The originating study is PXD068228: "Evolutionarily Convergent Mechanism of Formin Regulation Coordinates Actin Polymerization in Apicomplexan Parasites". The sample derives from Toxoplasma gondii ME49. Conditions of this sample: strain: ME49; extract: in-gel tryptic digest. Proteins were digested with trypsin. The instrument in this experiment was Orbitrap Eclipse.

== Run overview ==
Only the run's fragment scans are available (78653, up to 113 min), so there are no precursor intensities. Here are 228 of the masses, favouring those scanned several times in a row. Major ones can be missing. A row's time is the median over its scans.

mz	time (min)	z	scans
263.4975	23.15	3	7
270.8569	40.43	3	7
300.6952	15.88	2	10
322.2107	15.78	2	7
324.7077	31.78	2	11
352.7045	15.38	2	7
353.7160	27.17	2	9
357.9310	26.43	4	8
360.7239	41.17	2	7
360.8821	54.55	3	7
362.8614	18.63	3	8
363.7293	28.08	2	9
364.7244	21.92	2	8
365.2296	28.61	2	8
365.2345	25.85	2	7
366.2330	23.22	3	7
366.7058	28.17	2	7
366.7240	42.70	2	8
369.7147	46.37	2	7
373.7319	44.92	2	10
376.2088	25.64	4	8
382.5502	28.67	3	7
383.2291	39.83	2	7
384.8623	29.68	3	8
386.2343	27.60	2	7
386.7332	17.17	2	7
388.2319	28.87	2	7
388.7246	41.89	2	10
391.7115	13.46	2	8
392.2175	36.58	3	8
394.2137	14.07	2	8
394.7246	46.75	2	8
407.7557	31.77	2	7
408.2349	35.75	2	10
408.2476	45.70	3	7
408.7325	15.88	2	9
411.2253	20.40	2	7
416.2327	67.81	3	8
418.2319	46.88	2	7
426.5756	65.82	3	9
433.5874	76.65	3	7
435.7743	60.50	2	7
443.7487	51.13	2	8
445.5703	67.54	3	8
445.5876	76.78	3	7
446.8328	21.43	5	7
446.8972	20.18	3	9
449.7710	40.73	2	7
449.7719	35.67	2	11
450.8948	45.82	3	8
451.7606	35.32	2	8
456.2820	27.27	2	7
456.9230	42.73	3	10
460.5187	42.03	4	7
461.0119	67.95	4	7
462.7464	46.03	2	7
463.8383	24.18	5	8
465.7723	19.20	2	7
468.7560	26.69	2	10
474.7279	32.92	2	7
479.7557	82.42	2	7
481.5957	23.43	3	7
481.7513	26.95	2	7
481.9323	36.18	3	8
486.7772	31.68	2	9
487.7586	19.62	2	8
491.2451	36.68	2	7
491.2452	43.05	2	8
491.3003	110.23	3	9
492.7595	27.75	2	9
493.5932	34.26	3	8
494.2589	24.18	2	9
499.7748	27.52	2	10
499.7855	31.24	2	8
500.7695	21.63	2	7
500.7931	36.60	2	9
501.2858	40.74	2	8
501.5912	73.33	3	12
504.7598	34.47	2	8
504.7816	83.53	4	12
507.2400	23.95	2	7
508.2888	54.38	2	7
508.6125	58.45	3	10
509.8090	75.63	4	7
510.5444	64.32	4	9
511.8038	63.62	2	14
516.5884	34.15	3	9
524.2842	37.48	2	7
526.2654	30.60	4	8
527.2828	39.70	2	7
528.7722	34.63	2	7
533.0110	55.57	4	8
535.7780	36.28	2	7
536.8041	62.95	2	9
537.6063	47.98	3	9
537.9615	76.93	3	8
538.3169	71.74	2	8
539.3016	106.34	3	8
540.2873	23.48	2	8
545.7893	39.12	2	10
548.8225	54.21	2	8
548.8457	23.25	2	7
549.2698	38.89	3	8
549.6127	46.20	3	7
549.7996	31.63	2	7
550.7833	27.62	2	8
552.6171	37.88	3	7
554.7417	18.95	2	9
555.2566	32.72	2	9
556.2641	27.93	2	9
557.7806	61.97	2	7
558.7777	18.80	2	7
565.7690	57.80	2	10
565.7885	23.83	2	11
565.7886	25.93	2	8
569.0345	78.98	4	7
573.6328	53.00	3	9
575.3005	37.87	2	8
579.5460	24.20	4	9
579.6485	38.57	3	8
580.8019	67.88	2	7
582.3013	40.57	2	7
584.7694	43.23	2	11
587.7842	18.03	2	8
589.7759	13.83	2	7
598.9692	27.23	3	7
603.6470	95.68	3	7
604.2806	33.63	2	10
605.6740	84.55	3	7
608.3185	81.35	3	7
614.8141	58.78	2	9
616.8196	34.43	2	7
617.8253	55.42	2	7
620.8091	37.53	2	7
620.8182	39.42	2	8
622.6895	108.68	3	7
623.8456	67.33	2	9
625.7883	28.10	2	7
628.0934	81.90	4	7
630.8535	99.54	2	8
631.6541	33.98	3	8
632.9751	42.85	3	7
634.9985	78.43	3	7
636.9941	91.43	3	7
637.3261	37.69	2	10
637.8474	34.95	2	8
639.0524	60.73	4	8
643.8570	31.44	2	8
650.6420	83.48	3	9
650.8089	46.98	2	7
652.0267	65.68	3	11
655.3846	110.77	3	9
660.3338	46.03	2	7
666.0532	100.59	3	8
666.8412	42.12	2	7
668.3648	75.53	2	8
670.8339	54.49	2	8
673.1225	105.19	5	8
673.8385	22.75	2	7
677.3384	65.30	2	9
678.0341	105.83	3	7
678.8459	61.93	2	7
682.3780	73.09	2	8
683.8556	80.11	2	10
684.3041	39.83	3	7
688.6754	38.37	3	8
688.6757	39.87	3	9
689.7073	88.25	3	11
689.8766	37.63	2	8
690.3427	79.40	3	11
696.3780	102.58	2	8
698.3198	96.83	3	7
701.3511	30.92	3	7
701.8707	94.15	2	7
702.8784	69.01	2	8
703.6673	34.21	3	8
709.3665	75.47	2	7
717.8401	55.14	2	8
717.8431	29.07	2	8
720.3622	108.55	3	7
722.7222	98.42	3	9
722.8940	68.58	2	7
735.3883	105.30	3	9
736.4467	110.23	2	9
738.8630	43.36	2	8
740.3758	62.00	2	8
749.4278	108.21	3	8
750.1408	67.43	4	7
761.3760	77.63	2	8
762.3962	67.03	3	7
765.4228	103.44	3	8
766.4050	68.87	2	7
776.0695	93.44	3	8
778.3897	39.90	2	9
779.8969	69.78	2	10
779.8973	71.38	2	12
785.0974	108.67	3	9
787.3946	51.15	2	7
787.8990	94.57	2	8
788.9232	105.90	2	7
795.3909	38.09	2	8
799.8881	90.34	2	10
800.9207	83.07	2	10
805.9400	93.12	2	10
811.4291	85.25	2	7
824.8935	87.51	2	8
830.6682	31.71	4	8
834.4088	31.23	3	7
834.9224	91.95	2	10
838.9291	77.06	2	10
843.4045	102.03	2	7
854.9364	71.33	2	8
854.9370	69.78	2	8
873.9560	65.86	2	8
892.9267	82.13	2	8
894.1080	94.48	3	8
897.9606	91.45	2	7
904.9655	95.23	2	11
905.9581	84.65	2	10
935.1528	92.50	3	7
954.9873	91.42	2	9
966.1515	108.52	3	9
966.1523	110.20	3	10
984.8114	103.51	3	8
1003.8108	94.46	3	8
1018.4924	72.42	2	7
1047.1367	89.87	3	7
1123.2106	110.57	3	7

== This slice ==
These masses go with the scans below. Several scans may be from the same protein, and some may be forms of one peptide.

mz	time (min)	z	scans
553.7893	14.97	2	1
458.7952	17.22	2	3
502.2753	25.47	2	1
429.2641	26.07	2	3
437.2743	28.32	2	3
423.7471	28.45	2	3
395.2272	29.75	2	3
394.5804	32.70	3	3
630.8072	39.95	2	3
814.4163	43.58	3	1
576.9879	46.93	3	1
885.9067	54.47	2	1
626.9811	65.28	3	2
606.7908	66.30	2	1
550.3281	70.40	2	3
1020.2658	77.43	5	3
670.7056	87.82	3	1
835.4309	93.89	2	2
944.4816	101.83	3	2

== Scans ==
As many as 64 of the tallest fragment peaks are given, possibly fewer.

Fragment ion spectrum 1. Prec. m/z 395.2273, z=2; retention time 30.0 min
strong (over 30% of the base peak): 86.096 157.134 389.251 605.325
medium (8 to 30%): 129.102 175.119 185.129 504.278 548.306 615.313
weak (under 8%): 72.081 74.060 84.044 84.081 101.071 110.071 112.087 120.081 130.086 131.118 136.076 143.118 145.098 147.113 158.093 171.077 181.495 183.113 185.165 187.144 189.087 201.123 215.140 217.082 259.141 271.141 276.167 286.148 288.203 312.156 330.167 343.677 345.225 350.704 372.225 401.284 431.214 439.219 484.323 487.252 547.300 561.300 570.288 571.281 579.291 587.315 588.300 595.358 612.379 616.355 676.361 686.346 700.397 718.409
Peaks accounted for:
| m/z | ion |
|---|---|
| 175.119 | y1 |
| 276.167 | y2 |
| 389.251 | y3 |
| 504.278 | y4 |
| 605.325 | y5 |
| 718.409 | y6 |
| 185.129 | b2 |
| 158.093 | y1-NH3 |
| 259.141 | y2-NH3 |
| 372.225 | y3-NH3 |
| 487.252 | y4-NH3 |
| 587.315 | y5-H2O |
| 588.300 | y5-NH3 |
| 700.397 | y6-H2O |
| 350.704 | y6-H2O(2+) |
| 157.134 | a2 |
| 187.144 | LT-CO internal |
| 189.087 | TD-CO internal |
| 215.140 | LT internal |
| 217.082 | TD internal |
| 312.156 | LTD-H2O internal |
| 330.167 | LTD internal |
| 431.214 | TDLT internal |
| 74.060 | imm(T) |
| 86.096 | imm(L/I) |
| 112.087 | imm(R-NH3) |
Putative peptide: ALTDLTR
ID confidence: almost certain

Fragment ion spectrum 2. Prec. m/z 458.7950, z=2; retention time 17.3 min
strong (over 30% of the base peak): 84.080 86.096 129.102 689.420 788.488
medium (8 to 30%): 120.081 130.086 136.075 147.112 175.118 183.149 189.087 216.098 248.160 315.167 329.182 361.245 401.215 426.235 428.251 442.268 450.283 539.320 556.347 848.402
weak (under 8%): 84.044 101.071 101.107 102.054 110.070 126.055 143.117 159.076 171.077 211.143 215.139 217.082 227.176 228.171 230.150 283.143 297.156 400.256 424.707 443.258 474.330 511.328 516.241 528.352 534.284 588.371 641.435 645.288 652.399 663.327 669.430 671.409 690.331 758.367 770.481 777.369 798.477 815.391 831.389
Peaks accounted for:
| m/z | ion |
|---|---|
| 147.112 | y1 |
| 248.160 | y2 |
| 361.245 | y3 |
| 474.330 | y4 |
| 588.371 | y5 |
| 689.420 | y6 |
| 788.488 | y7 |
| 228.171 | b2 |
| 443.258 | b4 |
| 556.347 | b5 |
| 669.430 | b6 |
| 770.481 | b7 |
| 129.102 | y1-H2O |
| 130.086 | y1-NH3 |
| 230.150 | y2-H2O |
| 671.409 | y6-H2O |
| 211.143 | b2-NH3 |
| 426.235 | b4-NH3 |
| 539.320 | b5-NH3 |
| 652.399 | b6-NH3 |
| 101.107 | a1 |
| 528.352 | a5 |
| 641.435 | a6 |
| 450.283 | prec-NH3(2+) |
| 297.156 | VTN-H2O internal |
| 315.167 | VTN internal |
| 329.182 | TNI internal |
| 428.251 | VTNI internal |
| 442.268 | TNIL internal |
| 84.080 | imm(K-NH3) |
| 86.096 | imm(L/I) |
Putative peptide: KVTNILTK
ID confidence: almost certain

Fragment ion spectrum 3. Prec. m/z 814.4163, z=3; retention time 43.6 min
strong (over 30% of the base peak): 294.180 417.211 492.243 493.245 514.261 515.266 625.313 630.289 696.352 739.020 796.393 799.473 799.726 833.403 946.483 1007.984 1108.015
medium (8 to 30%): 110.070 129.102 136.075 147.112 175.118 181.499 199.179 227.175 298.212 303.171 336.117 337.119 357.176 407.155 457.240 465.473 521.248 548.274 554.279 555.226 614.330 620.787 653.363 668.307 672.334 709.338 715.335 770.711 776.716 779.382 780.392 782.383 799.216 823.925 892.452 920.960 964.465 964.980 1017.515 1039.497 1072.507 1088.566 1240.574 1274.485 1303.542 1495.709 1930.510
Peaks accounted for:
| m/z | ion |
|---|---|
| 175.118 | y1 |
| 554.279 | y5 |
| 625.313 | y6 |
| 696.352 | y7 |
| 833.403 | y8 |
| 417.211 | y8(2+) |
| 946.483 | y9 |
| 1017.515 | y10 |
| 1088.566 | y11 |
| 780.392 | y16(2+) |
| 823.925 | y17(2+) |
| 892.452 | y18(2+) |
| 920.960 | y19(2+) |
| 964.465 | y20(2+) |
| 1007.984 | y21(2+) |
| 1072.507 | y22(2+) |
| 1108.015 | y23(2+) |
| 739.020 | y23(3+) |
| 776.716 | y24(3+) |
| 227.175 | b2 |
| 298.212 | b3 |
| 1240.574 | b13 |
| 620.787 | b13(2+) |
| 1495.709 | b16 |
| 199.179 | a2 |
| 110.070 | imm(H) |
Putative peptide: LLAESSGHSGTEALAALHAAHGQGR
ID confidence: almost certain

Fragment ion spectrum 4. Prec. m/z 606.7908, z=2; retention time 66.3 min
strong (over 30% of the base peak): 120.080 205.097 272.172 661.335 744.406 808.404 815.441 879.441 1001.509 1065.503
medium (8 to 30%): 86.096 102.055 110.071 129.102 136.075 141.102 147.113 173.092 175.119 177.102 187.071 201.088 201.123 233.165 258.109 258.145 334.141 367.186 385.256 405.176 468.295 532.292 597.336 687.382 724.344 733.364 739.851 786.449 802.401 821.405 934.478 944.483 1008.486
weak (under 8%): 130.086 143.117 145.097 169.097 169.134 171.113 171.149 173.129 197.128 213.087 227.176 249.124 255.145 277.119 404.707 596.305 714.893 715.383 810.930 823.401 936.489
Peaks accounted for:
| m/z | ion |
|---|---|
| 175.119 | y1 |
| 272.172 | y2 |
| 385.256 | y3 |
| 532.292 | y4 |
| 661.335 | y5 |
| 808.404 | y6 |
| 404.707 | y6(2+) |
| 879.441 | y7 |
| 1008.486 | y8 |
| 1065.503 | y9 |
| 205.097 | b2 |
| 334.141 | b3 |
| 405.176 | b4 |
| 255.145 | y2-NH3 |
| 468.295 | y4-CH4SO |
| 597.336 | y5-CH4SO |
| 744.406 | y6-CH4SO |
| 815.441 | y7-CH4SO |
| 944.483 | y8-CH4SO |
| 1001.509 | y9-CH4SO |
| 177.102 | a2 |
| 173.092 | EA-CO internal |
| 187.071 | GE internal |
| 201.088 | EA internal |
| 249.124 | FE-CO internal |
| 258.109 | GEA internal |
| 277.119 | FE internal |
| 86.096 | imm(L/I) |
| 102.055 | imm(E) |
| 120.080 | imm(F) |
Putative peptide: FGEAFEM(+15.99)IPR
ID confidence: almost certain

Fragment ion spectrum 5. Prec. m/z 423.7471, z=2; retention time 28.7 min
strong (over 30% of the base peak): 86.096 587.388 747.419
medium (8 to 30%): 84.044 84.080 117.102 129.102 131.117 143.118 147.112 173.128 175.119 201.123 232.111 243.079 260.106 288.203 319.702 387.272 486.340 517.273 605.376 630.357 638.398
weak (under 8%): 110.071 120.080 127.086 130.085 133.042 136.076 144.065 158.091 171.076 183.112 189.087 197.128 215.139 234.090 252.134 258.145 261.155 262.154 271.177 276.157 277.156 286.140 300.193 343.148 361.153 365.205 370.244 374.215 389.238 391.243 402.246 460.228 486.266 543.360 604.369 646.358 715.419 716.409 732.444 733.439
Peaks accounted for:
| m/z | ion |
|---|---|
| 175.119 | y1 |
| 288.203 | y2 |
| 387.272 | y3 |
| 486.340 | y4 |
| 587.388 | y5 |
| 747.419 | y6 |
| 374.215 | y6(2+) |
| 260.106 | b2 |
| 361.153 | b3 |
| 460.228 | b4 |
| 158.091 | y1-NH3 |
| 271.177 | y2-NH3 |
| 370.244 | y3-NH3 |
| 365.205 | y6-H2O(2+) |
| 343.148 | b3-H2O |
| 232.111 | a2 |
| 173.128 | TV-CO internal |
| 183.112 | TV-H2O internal |
| 201.123 | TV internal |
| 300.193 | TVV internal |
| 86.096 | imm(L/I) |
| 133.042 | imm(C(cam)) |
Putative peptide: VC(+57.02)TVVLR
ID confidence: almost certain

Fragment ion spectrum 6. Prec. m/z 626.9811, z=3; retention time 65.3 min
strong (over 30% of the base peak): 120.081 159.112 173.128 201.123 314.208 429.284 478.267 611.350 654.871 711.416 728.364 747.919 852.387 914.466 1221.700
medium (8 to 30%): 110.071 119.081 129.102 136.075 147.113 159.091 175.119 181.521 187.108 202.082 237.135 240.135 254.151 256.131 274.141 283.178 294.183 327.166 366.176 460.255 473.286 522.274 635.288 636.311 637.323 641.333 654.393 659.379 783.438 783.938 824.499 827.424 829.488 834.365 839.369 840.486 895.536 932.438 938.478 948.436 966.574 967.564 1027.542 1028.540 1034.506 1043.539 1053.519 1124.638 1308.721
Peaks accounted for:
| m/z | ion |
|---|---|
| 147.113 | y1 |
| 294.183 | y2 |
| 478.267 | y4 |
| 641.333 | y5 |
| 728.364 | y6 |
| 827.424 | y7 |
| 914.466 | y8 |
| 1027.542 | y9 |
| 237.135 | b2 |
| 366.176 | b3 |
| 522.274 | b5 |
| 636.311 | b6 |
| 852.387 | b8 |
| 129.102 | y1-H2O |
| 460.255 | y4-H2O |
| 834.365 | b8-H2O |
| 948.436 | b9-NH3 |
| 1034.506 | b10-H2O |
| 256.131 | SVS-H2O internal |
| 274.141 | SVS internal |
| 110.071 | imm(H) |
| 120.081 | imm(F) |
| 136.075 | imm(Y) |
| 1028.540 | y9 isotope |
Putative peptide: VHEGVNTDISVSYPSFK
ID confidence: almost certain
Looks chimeric with: SLLASVSPSAAALGPGAPGKK, charge 3, m/z 627.03; its peaks: b2 201.123, b3 314.208, y4 429.284, y7 654.393, y8 711.416, y9 824.499, y10 895.536, y11 966.574, y13 1124.638, y14 1221.700

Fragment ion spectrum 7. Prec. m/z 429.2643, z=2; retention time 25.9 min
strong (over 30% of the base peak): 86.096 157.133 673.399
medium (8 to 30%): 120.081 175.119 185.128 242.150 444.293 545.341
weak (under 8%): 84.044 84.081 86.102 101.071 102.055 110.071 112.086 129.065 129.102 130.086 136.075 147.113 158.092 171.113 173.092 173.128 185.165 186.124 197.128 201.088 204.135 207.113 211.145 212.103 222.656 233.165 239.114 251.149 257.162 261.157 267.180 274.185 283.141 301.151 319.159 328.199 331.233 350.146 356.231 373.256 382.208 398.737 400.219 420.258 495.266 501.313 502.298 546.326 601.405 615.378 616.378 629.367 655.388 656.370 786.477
Peaks accounted for:
| m/z | ion |
|---|---|
| 175.119 | y1 |
| 274.185 | y2 |
| 373.256 | y3 |
| 444.293 | y4 |
| 545.341 | y5 |
| 616.378 | y6 |
| 673.399 | y7 |
| 786.477 | y8 |
| 185.128 | b2 |
| 242.150 | b3 |
| 158.092 | y1-NH3 |
| 257.162 | y2-NH3 |
| 356.231 | y3-NH3 |
| 655.388 | y7-H2O |
| 656.370 | y7-NH3 |
| 328.199 | y7-H2O(2+) |
| 157.133 | a2 |
| 420.258 | prec-H2O(2+) |
| 101.071 | GA-CO internal |
| 129.065 | GA internal |
| 171.113 | LG internal |
| 173.092 | AT internal |
| 301.151 | GATA internal |
| 86.096 | imm(L/I) |
| 112.086 | imm(R-NH3) |
Putative peptide: ALGATAVVR
ID confidence: almost certain

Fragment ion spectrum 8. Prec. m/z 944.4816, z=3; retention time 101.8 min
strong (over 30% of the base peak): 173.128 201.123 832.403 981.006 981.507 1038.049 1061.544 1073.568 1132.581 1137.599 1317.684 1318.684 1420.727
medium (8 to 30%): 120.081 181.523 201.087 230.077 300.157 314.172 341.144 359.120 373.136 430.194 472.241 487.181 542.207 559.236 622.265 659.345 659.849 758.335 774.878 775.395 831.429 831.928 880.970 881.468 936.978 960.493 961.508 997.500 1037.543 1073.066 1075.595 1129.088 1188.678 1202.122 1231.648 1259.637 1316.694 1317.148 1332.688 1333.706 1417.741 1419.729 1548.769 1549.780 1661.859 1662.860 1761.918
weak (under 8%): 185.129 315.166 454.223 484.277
Peaks accounted for:
| m/z | ion |
|---|---|
| 622.265 | y5 |
| 832.403 | y7 |
| 960.493 | y8 |
| 1061.544 | y9 |
| 1132.581 | y10 |
| 1231.648 | y11 |
| 1332.688 | y12 |
| 1419.729 | y13 |
| 1548.769 | y14 |
| 1661.859 | y15 |
| 831.429 | y15(2+) |
| 880.970 | y16(2+) |
| 981.006 | y18(2+) |
| 1037.543 | y19(2+) |
| 1073.066 | y20(2+) |
| 201.123 | b2 |
| 315.166 | b3 |
| 430.194 | b4 |
| 559.236 | b5 |
| 758.335 | b7 |
| 472.241 | y8-NH3(2+) |
| 936.978 | y17-NH3(2+) |
| 542.207 | b5-NH3 |
| 173.128 | a2 |
| 300.157 | AEV internal |
| 314.172 | LAE internal |
| 359.120 | NDE internal |
| 373.136 | DEQ internal |
| 487.181 | NDEQ internal |
| 831.928 | y15(2+) isotope |
| 881.468 | y16(2+) isotope |
| 1420.727 | y13 isotope |
| 1549.780 | y14 isotope |
| 1662.860 | y15 isotope |
Putative peptide: SLNDEQALAEVLESTVATKPLC(+57.02)TEGR
ID confidence: highly likely

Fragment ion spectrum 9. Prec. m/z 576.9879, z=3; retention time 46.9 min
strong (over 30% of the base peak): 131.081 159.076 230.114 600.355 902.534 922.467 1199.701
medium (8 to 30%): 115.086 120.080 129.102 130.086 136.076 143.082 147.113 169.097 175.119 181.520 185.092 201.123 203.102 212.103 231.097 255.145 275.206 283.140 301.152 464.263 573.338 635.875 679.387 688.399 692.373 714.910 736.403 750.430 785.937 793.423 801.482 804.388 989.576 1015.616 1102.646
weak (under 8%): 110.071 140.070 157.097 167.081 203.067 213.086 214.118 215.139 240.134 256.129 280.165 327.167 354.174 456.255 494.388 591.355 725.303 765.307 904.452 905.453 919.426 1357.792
Peaks accounted for:
| m/z | ion |
|---|---|
| 147.113 | y1 |
| 275.206 | y2 |
| 688.399 | y6 |
| 801.482 | y7 |
| 902.534 | y8 |
| 1015.616 | y9 |
| 1102.646 | y10 |
| 1199.701 | y11 |
| 600.355 | y11(2+) |
| 635.875 | y12(2+) |
| 1357.792 | y13 |
| 679.387 | y13(2+) |
| 714.910 | y14(2+) |
| 750.430 | y15(2+) |
| 785.937 | y16(2+) |
| 159.076 | b2 |
| 230.114 | b3 |
| 301.152 | b4 |
| 129.102 | y1-H2O |
| 130.086 | y1-NH3 |
| 591.355 | y11-H2O(2+) |
| 212.103 | b3-H2O |
| 283.140 | b4-H2O |
| 354.174 | b5-H2O |
| 131.081 | a2 |
| 115.086 | AA-CO internal |
| 143.082 | AA internal |
| 157.097 | PS-CO internal |
| 167.081 | PS-H2O internal |
| 169.097 | AP internal |
| 185.092 | PS internal |
| 201.123 | SL internal |
| 214.118 | AAA internal |
| 215.139 | LT internal |
| 256.129 | SAP internal |
| 327.167 | ASAP internal |
Putative peptide: SAAAASAPSLTINAVEKK
ID confidence: almost certain

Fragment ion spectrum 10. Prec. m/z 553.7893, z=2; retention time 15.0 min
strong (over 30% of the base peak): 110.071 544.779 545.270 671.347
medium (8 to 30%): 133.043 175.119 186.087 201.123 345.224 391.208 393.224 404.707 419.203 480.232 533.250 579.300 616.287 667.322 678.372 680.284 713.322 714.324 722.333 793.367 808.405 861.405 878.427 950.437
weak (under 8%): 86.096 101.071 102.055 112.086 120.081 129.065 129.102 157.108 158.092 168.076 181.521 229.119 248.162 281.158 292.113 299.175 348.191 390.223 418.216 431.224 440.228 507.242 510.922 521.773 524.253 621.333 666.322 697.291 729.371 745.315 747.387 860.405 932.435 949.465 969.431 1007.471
Peaks accounted for:
| m/z | ion |
|---|---|
| 175.119 | y1 |
| 345.224 | y3 |
| 671.347 | y6 |
| 808.405 | y7 |
| 404.707 | y7(2+) |
| 186.087 | b2 |
| 299.175 | b3 |
| 157.108 | y1-H2O |
| 168.076 | b2-H2O |
| 281.158 | b3-H2O |
| 418.216 | b4-H2O |
| 419.203 | b4-NH3 |
| 101.071 | a1 |
| 158.092 | a2 |
| 544.779 | prec-H2O(2+) |
| 545.270 | prec-NH3(2+) |
| 86.096 | imm(L/I) |
| 110.071 | imm(H) |
| 112.086 | imm(R-NH3) |
Putative peptide: QGLHPNDVAR
ID confidence: almost certain

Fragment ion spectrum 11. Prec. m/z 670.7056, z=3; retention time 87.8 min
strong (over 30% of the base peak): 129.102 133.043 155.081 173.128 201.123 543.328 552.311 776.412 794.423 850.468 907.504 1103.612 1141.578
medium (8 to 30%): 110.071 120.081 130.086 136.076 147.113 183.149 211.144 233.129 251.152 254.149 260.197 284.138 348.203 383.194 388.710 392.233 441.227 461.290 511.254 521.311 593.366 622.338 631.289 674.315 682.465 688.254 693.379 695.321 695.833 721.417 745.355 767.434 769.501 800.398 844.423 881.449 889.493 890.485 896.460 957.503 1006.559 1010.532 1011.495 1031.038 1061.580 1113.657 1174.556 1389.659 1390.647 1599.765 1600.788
Peaks accounted for:
| m/z | ion |
|---|---|
| 147.113 | y1 |
| 260.197 | y2 |
| 593.366 | y5 |
| 850.468 | y7 |
| 1006.559 | y9 |
| 1103.612 | y10 |
| 552.311 | y10(2+) |
| 622.338 | b6 |
| 693.379 | b7 |
| 794.423 | b8 |
| 907.504 | b9 |
| 1061.580 | b11 |
| 129.102 | y1-H2O |
| 130.086 | y1-NH3 |
| 776.412 | b8-H2O |
| 388.710 | b8-H2O(2+) |
| 889.493 | b9-H2O |
| 890.485 | b9-NH3 |
| 155.081 | PG internal |
| 183.149 | LP-CO internal |
| 211.144 | LP internal |
| 254.149 | PGV internal |
| 383.194 | PGVE internal |
| 511.254 | PGVEQ internal |
| 674.315 | PGVEQY internal |
| 120.081 | imm(F) |
| 136.076 | imm(Y) |
Putative peptide: KFAAFGATLPGVEQYAVLK
ID confidence: almost certain

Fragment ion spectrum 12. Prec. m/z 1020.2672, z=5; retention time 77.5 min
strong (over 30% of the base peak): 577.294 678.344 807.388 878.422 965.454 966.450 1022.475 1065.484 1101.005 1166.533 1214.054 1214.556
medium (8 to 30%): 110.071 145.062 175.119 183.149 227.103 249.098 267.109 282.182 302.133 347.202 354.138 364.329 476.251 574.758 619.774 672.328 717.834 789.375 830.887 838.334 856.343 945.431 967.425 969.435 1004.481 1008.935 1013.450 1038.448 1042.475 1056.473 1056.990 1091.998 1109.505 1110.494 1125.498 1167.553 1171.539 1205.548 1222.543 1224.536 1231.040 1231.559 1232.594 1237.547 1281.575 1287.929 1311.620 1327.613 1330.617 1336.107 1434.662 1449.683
Peaks accounted for: nothing assigned
Putative peptide: unassigned

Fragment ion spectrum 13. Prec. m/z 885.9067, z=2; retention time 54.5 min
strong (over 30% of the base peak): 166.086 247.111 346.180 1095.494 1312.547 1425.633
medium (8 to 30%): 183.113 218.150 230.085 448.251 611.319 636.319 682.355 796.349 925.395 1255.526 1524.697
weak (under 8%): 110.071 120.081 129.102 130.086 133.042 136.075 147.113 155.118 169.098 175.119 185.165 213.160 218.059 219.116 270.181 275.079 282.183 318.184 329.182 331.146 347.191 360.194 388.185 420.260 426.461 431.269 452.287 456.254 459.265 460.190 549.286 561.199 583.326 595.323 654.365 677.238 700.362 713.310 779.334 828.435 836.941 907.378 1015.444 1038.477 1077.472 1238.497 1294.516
Peaks accounted for:
| m/z | ion |
|---|---|
| 147.113 | y1 |
| 218.150 | y2 |
| 347.191 | y3 |
| 549.286 | y5 |
| 636.319 | y6 |
| 796.349 | y7 |
| 925.395 | y8 |
| 1038.477 | y9 |
| 1095.494 | y10 |
| 1255.526 | y11 |
| 1312.547 | y12 |
| 1425.633 | y13 |
| 1524.697 | y14 |
| 247.111 | b2 |
| 346.180 | b3 |
| 459.265 | b4 |
| 129.102 | y1-H2O |
| 130.086 | y1-NH3 |
| 329.182 | y3-H2O |
| 907.378 | y8-H2O |
| 1238.497 | y11-NH3 |
| 183.113 | b2-CH4SO |
| 282.183 | b3-CH4SO |
| 452.287 | b5-CH4SO |
| 219.116 | a2 |
| 318.184 | a3 |
| 431.269 | a4 |
| 185.165 | VL-CO internal |
| 213.160 | VL internal |
| 218.059 | GC(+57.02) internal |
| 270.181 | VLG internal |
| 275.079 | GC(+57.02)G internal |
| 331.146 | LGC(+57.02) internal |
| 360.194 | M(+15.99)VL internal |
| 133.042 | imm(C(cam)) |
Putative peptide: VM(+15.99)VLGC(+57.02)GLEC(+57.02)STTEAK
ID confidence: almost certain

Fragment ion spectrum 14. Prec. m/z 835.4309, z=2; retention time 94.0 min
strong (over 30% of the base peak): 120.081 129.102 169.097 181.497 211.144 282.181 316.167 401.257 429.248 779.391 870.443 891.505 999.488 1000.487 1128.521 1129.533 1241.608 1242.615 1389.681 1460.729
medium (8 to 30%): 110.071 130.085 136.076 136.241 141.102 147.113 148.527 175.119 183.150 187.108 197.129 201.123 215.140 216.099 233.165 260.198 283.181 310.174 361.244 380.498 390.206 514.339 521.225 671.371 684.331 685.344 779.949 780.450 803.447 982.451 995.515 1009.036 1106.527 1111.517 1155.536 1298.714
Peaks accounted for:
| m/z | ion |
|---|---|
| 147.113 | y1 |
| 260.198 | y2 |
| 361.244 | y3 |
| 684.331 | y5 |
| 870.443 | y7 |
| 999.488 | y8 |
| 1128.521 | y9 |
| 1241.608 | y10 |
| 211.144 | b2 |
| 282.181 | b3 |
| 429.248 | b4 |
| 671.371 | b6 |
| 129.102 | y1-H2O |
| 130.085 | y1-NH3 |
| 982.451 | y8-NH3 |
| 1111.517 | y9-NH3 |
| 183.150 | a2 |
| 401.257 | a4 |
| 316.167 | PAF internal |
| 390.206 | FLE internal |
| 120.081 | imm(F) |
| 136.076 | imm(Y) |
| 1000.487 | y8 isotope |
| 1129.533 | y9 isotope |
Putative peptide: LPAFLEESVC(+57.02)YTLK
ID confidence: almost certain

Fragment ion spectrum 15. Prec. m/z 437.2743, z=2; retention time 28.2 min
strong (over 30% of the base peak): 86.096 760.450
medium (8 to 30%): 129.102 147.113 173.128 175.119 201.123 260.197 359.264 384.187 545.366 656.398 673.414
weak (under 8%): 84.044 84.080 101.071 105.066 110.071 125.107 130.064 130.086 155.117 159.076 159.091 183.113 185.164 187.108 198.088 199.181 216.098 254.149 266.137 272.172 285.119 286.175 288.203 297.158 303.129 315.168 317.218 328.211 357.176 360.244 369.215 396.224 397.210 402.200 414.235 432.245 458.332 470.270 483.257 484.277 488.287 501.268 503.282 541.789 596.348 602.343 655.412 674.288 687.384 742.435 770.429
Peaks accounted for:
| m/z | ion |
|---|---|
| 147.113 | y1 |
| 260.197 | y2 |
| 359.264 | y3 |
| 458.332 | y4 |
| 545.366 | y5 |
| 673.414 | y6 |
| 760.450 | y7 |
| 201.123 | b2 |
| 129.102 | y1-H2O |
| 130.086 | y1-NH3 |
| 655.412 | y6-H2O |
| 656.398 | y6-NH3 |
| 328.211 | y6-H2O(2+) |
| 742.435 | y7-H2O |
| 183.113 | b2-H2O |
| 596.348 | b6-H2O |
| 173.128 | a2 |
| 187.108 | SV internal |
| 198.088 | SQ-H2O internal |
| 216.098 | SQ internal |
| 285.119 | SQS-H2O internal |
| 286.175 | SVV internal |
| 303.129 | SQS internal |
| 315.168 | QSV internal |
| 402.200 | SQSV internal |
| 414.235 | QSVV internal |
| 84.044 | imm(Q-NH3) |
| 84.080 | imm(K-NH3) |
| 86.096 | imm(L/I) |
| 101.071 | imm(Q) |
Putative peptide: LSQSVVLK
ID confidence: almost certain

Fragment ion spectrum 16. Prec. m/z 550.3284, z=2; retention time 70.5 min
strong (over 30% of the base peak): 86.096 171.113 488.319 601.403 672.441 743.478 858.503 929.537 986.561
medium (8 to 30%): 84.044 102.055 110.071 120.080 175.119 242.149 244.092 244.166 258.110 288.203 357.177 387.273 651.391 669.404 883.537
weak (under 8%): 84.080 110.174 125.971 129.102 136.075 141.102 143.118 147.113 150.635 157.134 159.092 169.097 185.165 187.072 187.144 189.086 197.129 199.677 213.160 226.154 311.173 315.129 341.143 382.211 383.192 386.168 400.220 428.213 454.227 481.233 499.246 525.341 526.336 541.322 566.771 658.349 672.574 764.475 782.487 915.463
Peaks accounted for:
| m/z | ion |
|---|---|
| 175.119 | y1 |
| 288.203 | y2 |
| 387.273 | y3 |
| 488.319 | y4 |
| 601.403 | y5 |
| 672.441 | y6 |
| 743.478 | y7 |
| 858.503 | y8 |
| 929.537 | y9 |
| 986.561 | y10 |
| 171.113 | b2 |
| 242.149 | b3 |
| 357.177 | b4 |
| 428.213 | b5 |
| 499.246 | b6 |
| 143.118 | a2 |
| 400.220 | a5 |
| 541.322 | prec-H2O(2+) |
| 185.165 | VL-CO internal |
| 187.072 | AD internal |
| 213.160 | VL internal |
| 244.092 | GAD internal |
| 258.110 | ADA internal |
| 315.129 | GADA internal |
| 86.096 | imm(L/I) |
Putative peptide: LGADAALTVLR
ID confidence: almost certain

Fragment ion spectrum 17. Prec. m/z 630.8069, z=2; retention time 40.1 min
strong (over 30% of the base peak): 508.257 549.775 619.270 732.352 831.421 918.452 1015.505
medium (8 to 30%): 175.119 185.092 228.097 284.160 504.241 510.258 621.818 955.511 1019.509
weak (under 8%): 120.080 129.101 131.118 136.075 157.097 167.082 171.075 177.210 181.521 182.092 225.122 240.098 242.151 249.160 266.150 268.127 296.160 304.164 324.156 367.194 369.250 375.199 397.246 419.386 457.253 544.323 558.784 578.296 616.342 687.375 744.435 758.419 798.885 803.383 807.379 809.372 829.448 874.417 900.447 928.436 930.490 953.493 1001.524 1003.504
Peaks accounted for:
| m/z | ion |
|---|---|
| 175.119 | y1 |
| 304.164 | y2 |
| 375.199 | y3 |
| 504.241 | y4 |
| 619.270 | y5 |
| 732.352 | y6 |
| 831.421 | y7 |
| 918.452 | y8 |
| 1015.505 | y9 |
| 508.257 | y9(2+) |
| 558.784 | y10(2+) |
| 900.447 | y8-H2O |
| 549.775 | y10-H2O(2+) |
| 228.097 | b3-H2O |
| 157.097 | PS-CO internal |
| 167.082 | PS-H2O internal |
| 185.092 | PS internal |
| 266.150 | PSV-H2O internal |
| 284.160 | PSV internal |
| 397.246 | PSVL internal |
Putative peptide: GSTPSVLDEAER
ID confidence: almost certain
Looks chimeric with: TSAATAAALAAADR, charge 2, m/z 630.83; its peaks: y6 616.342, y7 687.375, y8 758.419, y9 829.448

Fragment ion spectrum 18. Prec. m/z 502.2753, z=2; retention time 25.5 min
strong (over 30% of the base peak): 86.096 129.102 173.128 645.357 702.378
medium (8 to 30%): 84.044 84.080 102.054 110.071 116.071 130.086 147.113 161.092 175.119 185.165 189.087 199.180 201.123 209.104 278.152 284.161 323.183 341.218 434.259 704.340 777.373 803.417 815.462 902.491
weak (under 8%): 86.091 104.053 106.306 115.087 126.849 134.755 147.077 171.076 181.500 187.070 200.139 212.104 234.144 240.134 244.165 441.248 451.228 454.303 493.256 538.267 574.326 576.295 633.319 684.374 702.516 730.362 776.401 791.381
Peaks accounted for:
| m/z | ion |
|---|---|
| 147.113 | y1 |
| 234.144 | y2 |
| 434.259 | y4 |
| 645.357 | y6 |
| 323.183 | y6(2+) |
| 702.378 | y7 |
| 815.462 | y8 |
| 902.491 | y9 |
| 189.087 | b2 |
| 129.102 | y1-H2O |
| 130.086 | y1-NH3 |
| 171.076 | b2-H2O |
| 284.161 | b3-H2O |
| 161.092 | a2 |
| 173.128 | SL-CO internal |
| 201.123 | SL internal |
| 212.104 | PN internal |
| 84.080 | imm(K-NH3) |
| 86.096 | imm(L/I) |
Putative peptide: TSLGPNSLSK
ID confidence: almost certain

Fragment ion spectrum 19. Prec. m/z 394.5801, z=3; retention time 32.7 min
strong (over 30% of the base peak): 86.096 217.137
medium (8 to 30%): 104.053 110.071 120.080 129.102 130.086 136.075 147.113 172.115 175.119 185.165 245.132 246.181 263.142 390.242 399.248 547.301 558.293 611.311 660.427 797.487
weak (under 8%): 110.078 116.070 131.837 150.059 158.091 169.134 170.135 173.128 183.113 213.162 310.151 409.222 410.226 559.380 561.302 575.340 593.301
Peaks accounted for:
| m/z | ion |
|---|---|
| 147.113 | y1 |
| 246.181 | y2 |
| 559.380 | y5 |
| 660.427 | y6 |
| 797.487 | y7 |
| 399.248 | y7(2+) |
| 213.162 | b2 |
| 129.102 | y1-H2O |
| 130.086 | y1-NH3 |
| 390.242 | y7-H2O(2+) |
| 185.165 | a2 |
| 310.151 | TAH internal |
| 409.222 | VTAH internal |
| 86.096 | imm(L/I) |
| 110.071 | imm(H) |
Putative peptide: IVTAHTSLIVK
ID confidence: almost certain

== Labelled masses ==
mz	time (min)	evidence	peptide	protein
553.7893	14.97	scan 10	QGLHPNDVAR	CCT-theta (S8F8T7)
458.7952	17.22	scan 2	KVTNILTK	CCT-theta (S8F8T7)
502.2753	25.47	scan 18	TSLGPNSLSK	CCT-theta (S8F8T7)
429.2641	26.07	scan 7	ALGATAVVR	CCT-theta (S8F8T7)
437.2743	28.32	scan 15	LSQSVVLK	CCT-theta (S8F8T7)
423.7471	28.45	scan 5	VC(+57.02)TVVLR	CCT-theta (S8F8T7)
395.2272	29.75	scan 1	ALTDLTR	CCT-theta (S8F8T7)
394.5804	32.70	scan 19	IVTAHTSLIVK	CCT-theta (S8F8T7)
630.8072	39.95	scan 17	GSTPSVLDEAER	CCT-theta (S8F8T7)
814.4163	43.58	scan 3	LLAESSGHSGTEALAALHAAHGQGR	CCT-theta (S8F8T7)
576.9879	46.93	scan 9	SAAAASAPSLTINAVEKK	CCT-theta (S8F8T7)
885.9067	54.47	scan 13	VM(+15.99)VLGC(+57.02)GLEC(+57.02)STTEAK	CCT-theta (S8F8T7)
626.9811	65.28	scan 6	VHEGVNTDISVSYPSFK	CCT-theta (S8F8T7)
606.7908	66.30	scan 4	FGEAFEM(+15.99)IPR	CCT-theta (S8F8T7)
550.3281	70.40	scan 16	LGADAALTVLR	CCT-theta (S8F8T7)
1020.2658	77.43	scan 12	not assigned	-
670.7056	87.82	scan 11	KFAAFGATLPGVEQYAVLK	CCT-theta (S8F8T7)
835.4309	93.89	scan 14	LPAFLEESVC(+57.02)YTLK	CCT-theta (S8F8T7)
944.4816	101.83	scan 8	SLNDEQALAEVLESTVATKPLC(+57.02)TEGR	CCT-theta (S8F8T7)

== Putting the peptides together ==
- Scans 1, 2, 3, 4, 5, 6, 7, 8, 9, 10, 11, 13, 14, 15, 16, 17, 18 and 19: 18 peptides of CCT-theta (TGME49_287500, S8F8T7). These scans cover residues 35-51, 61-71, 118-127, 136-175, 211-218, 238-253, 327-335, 359-366, 370-388, 420-508 and 522-532 of its 556 residues.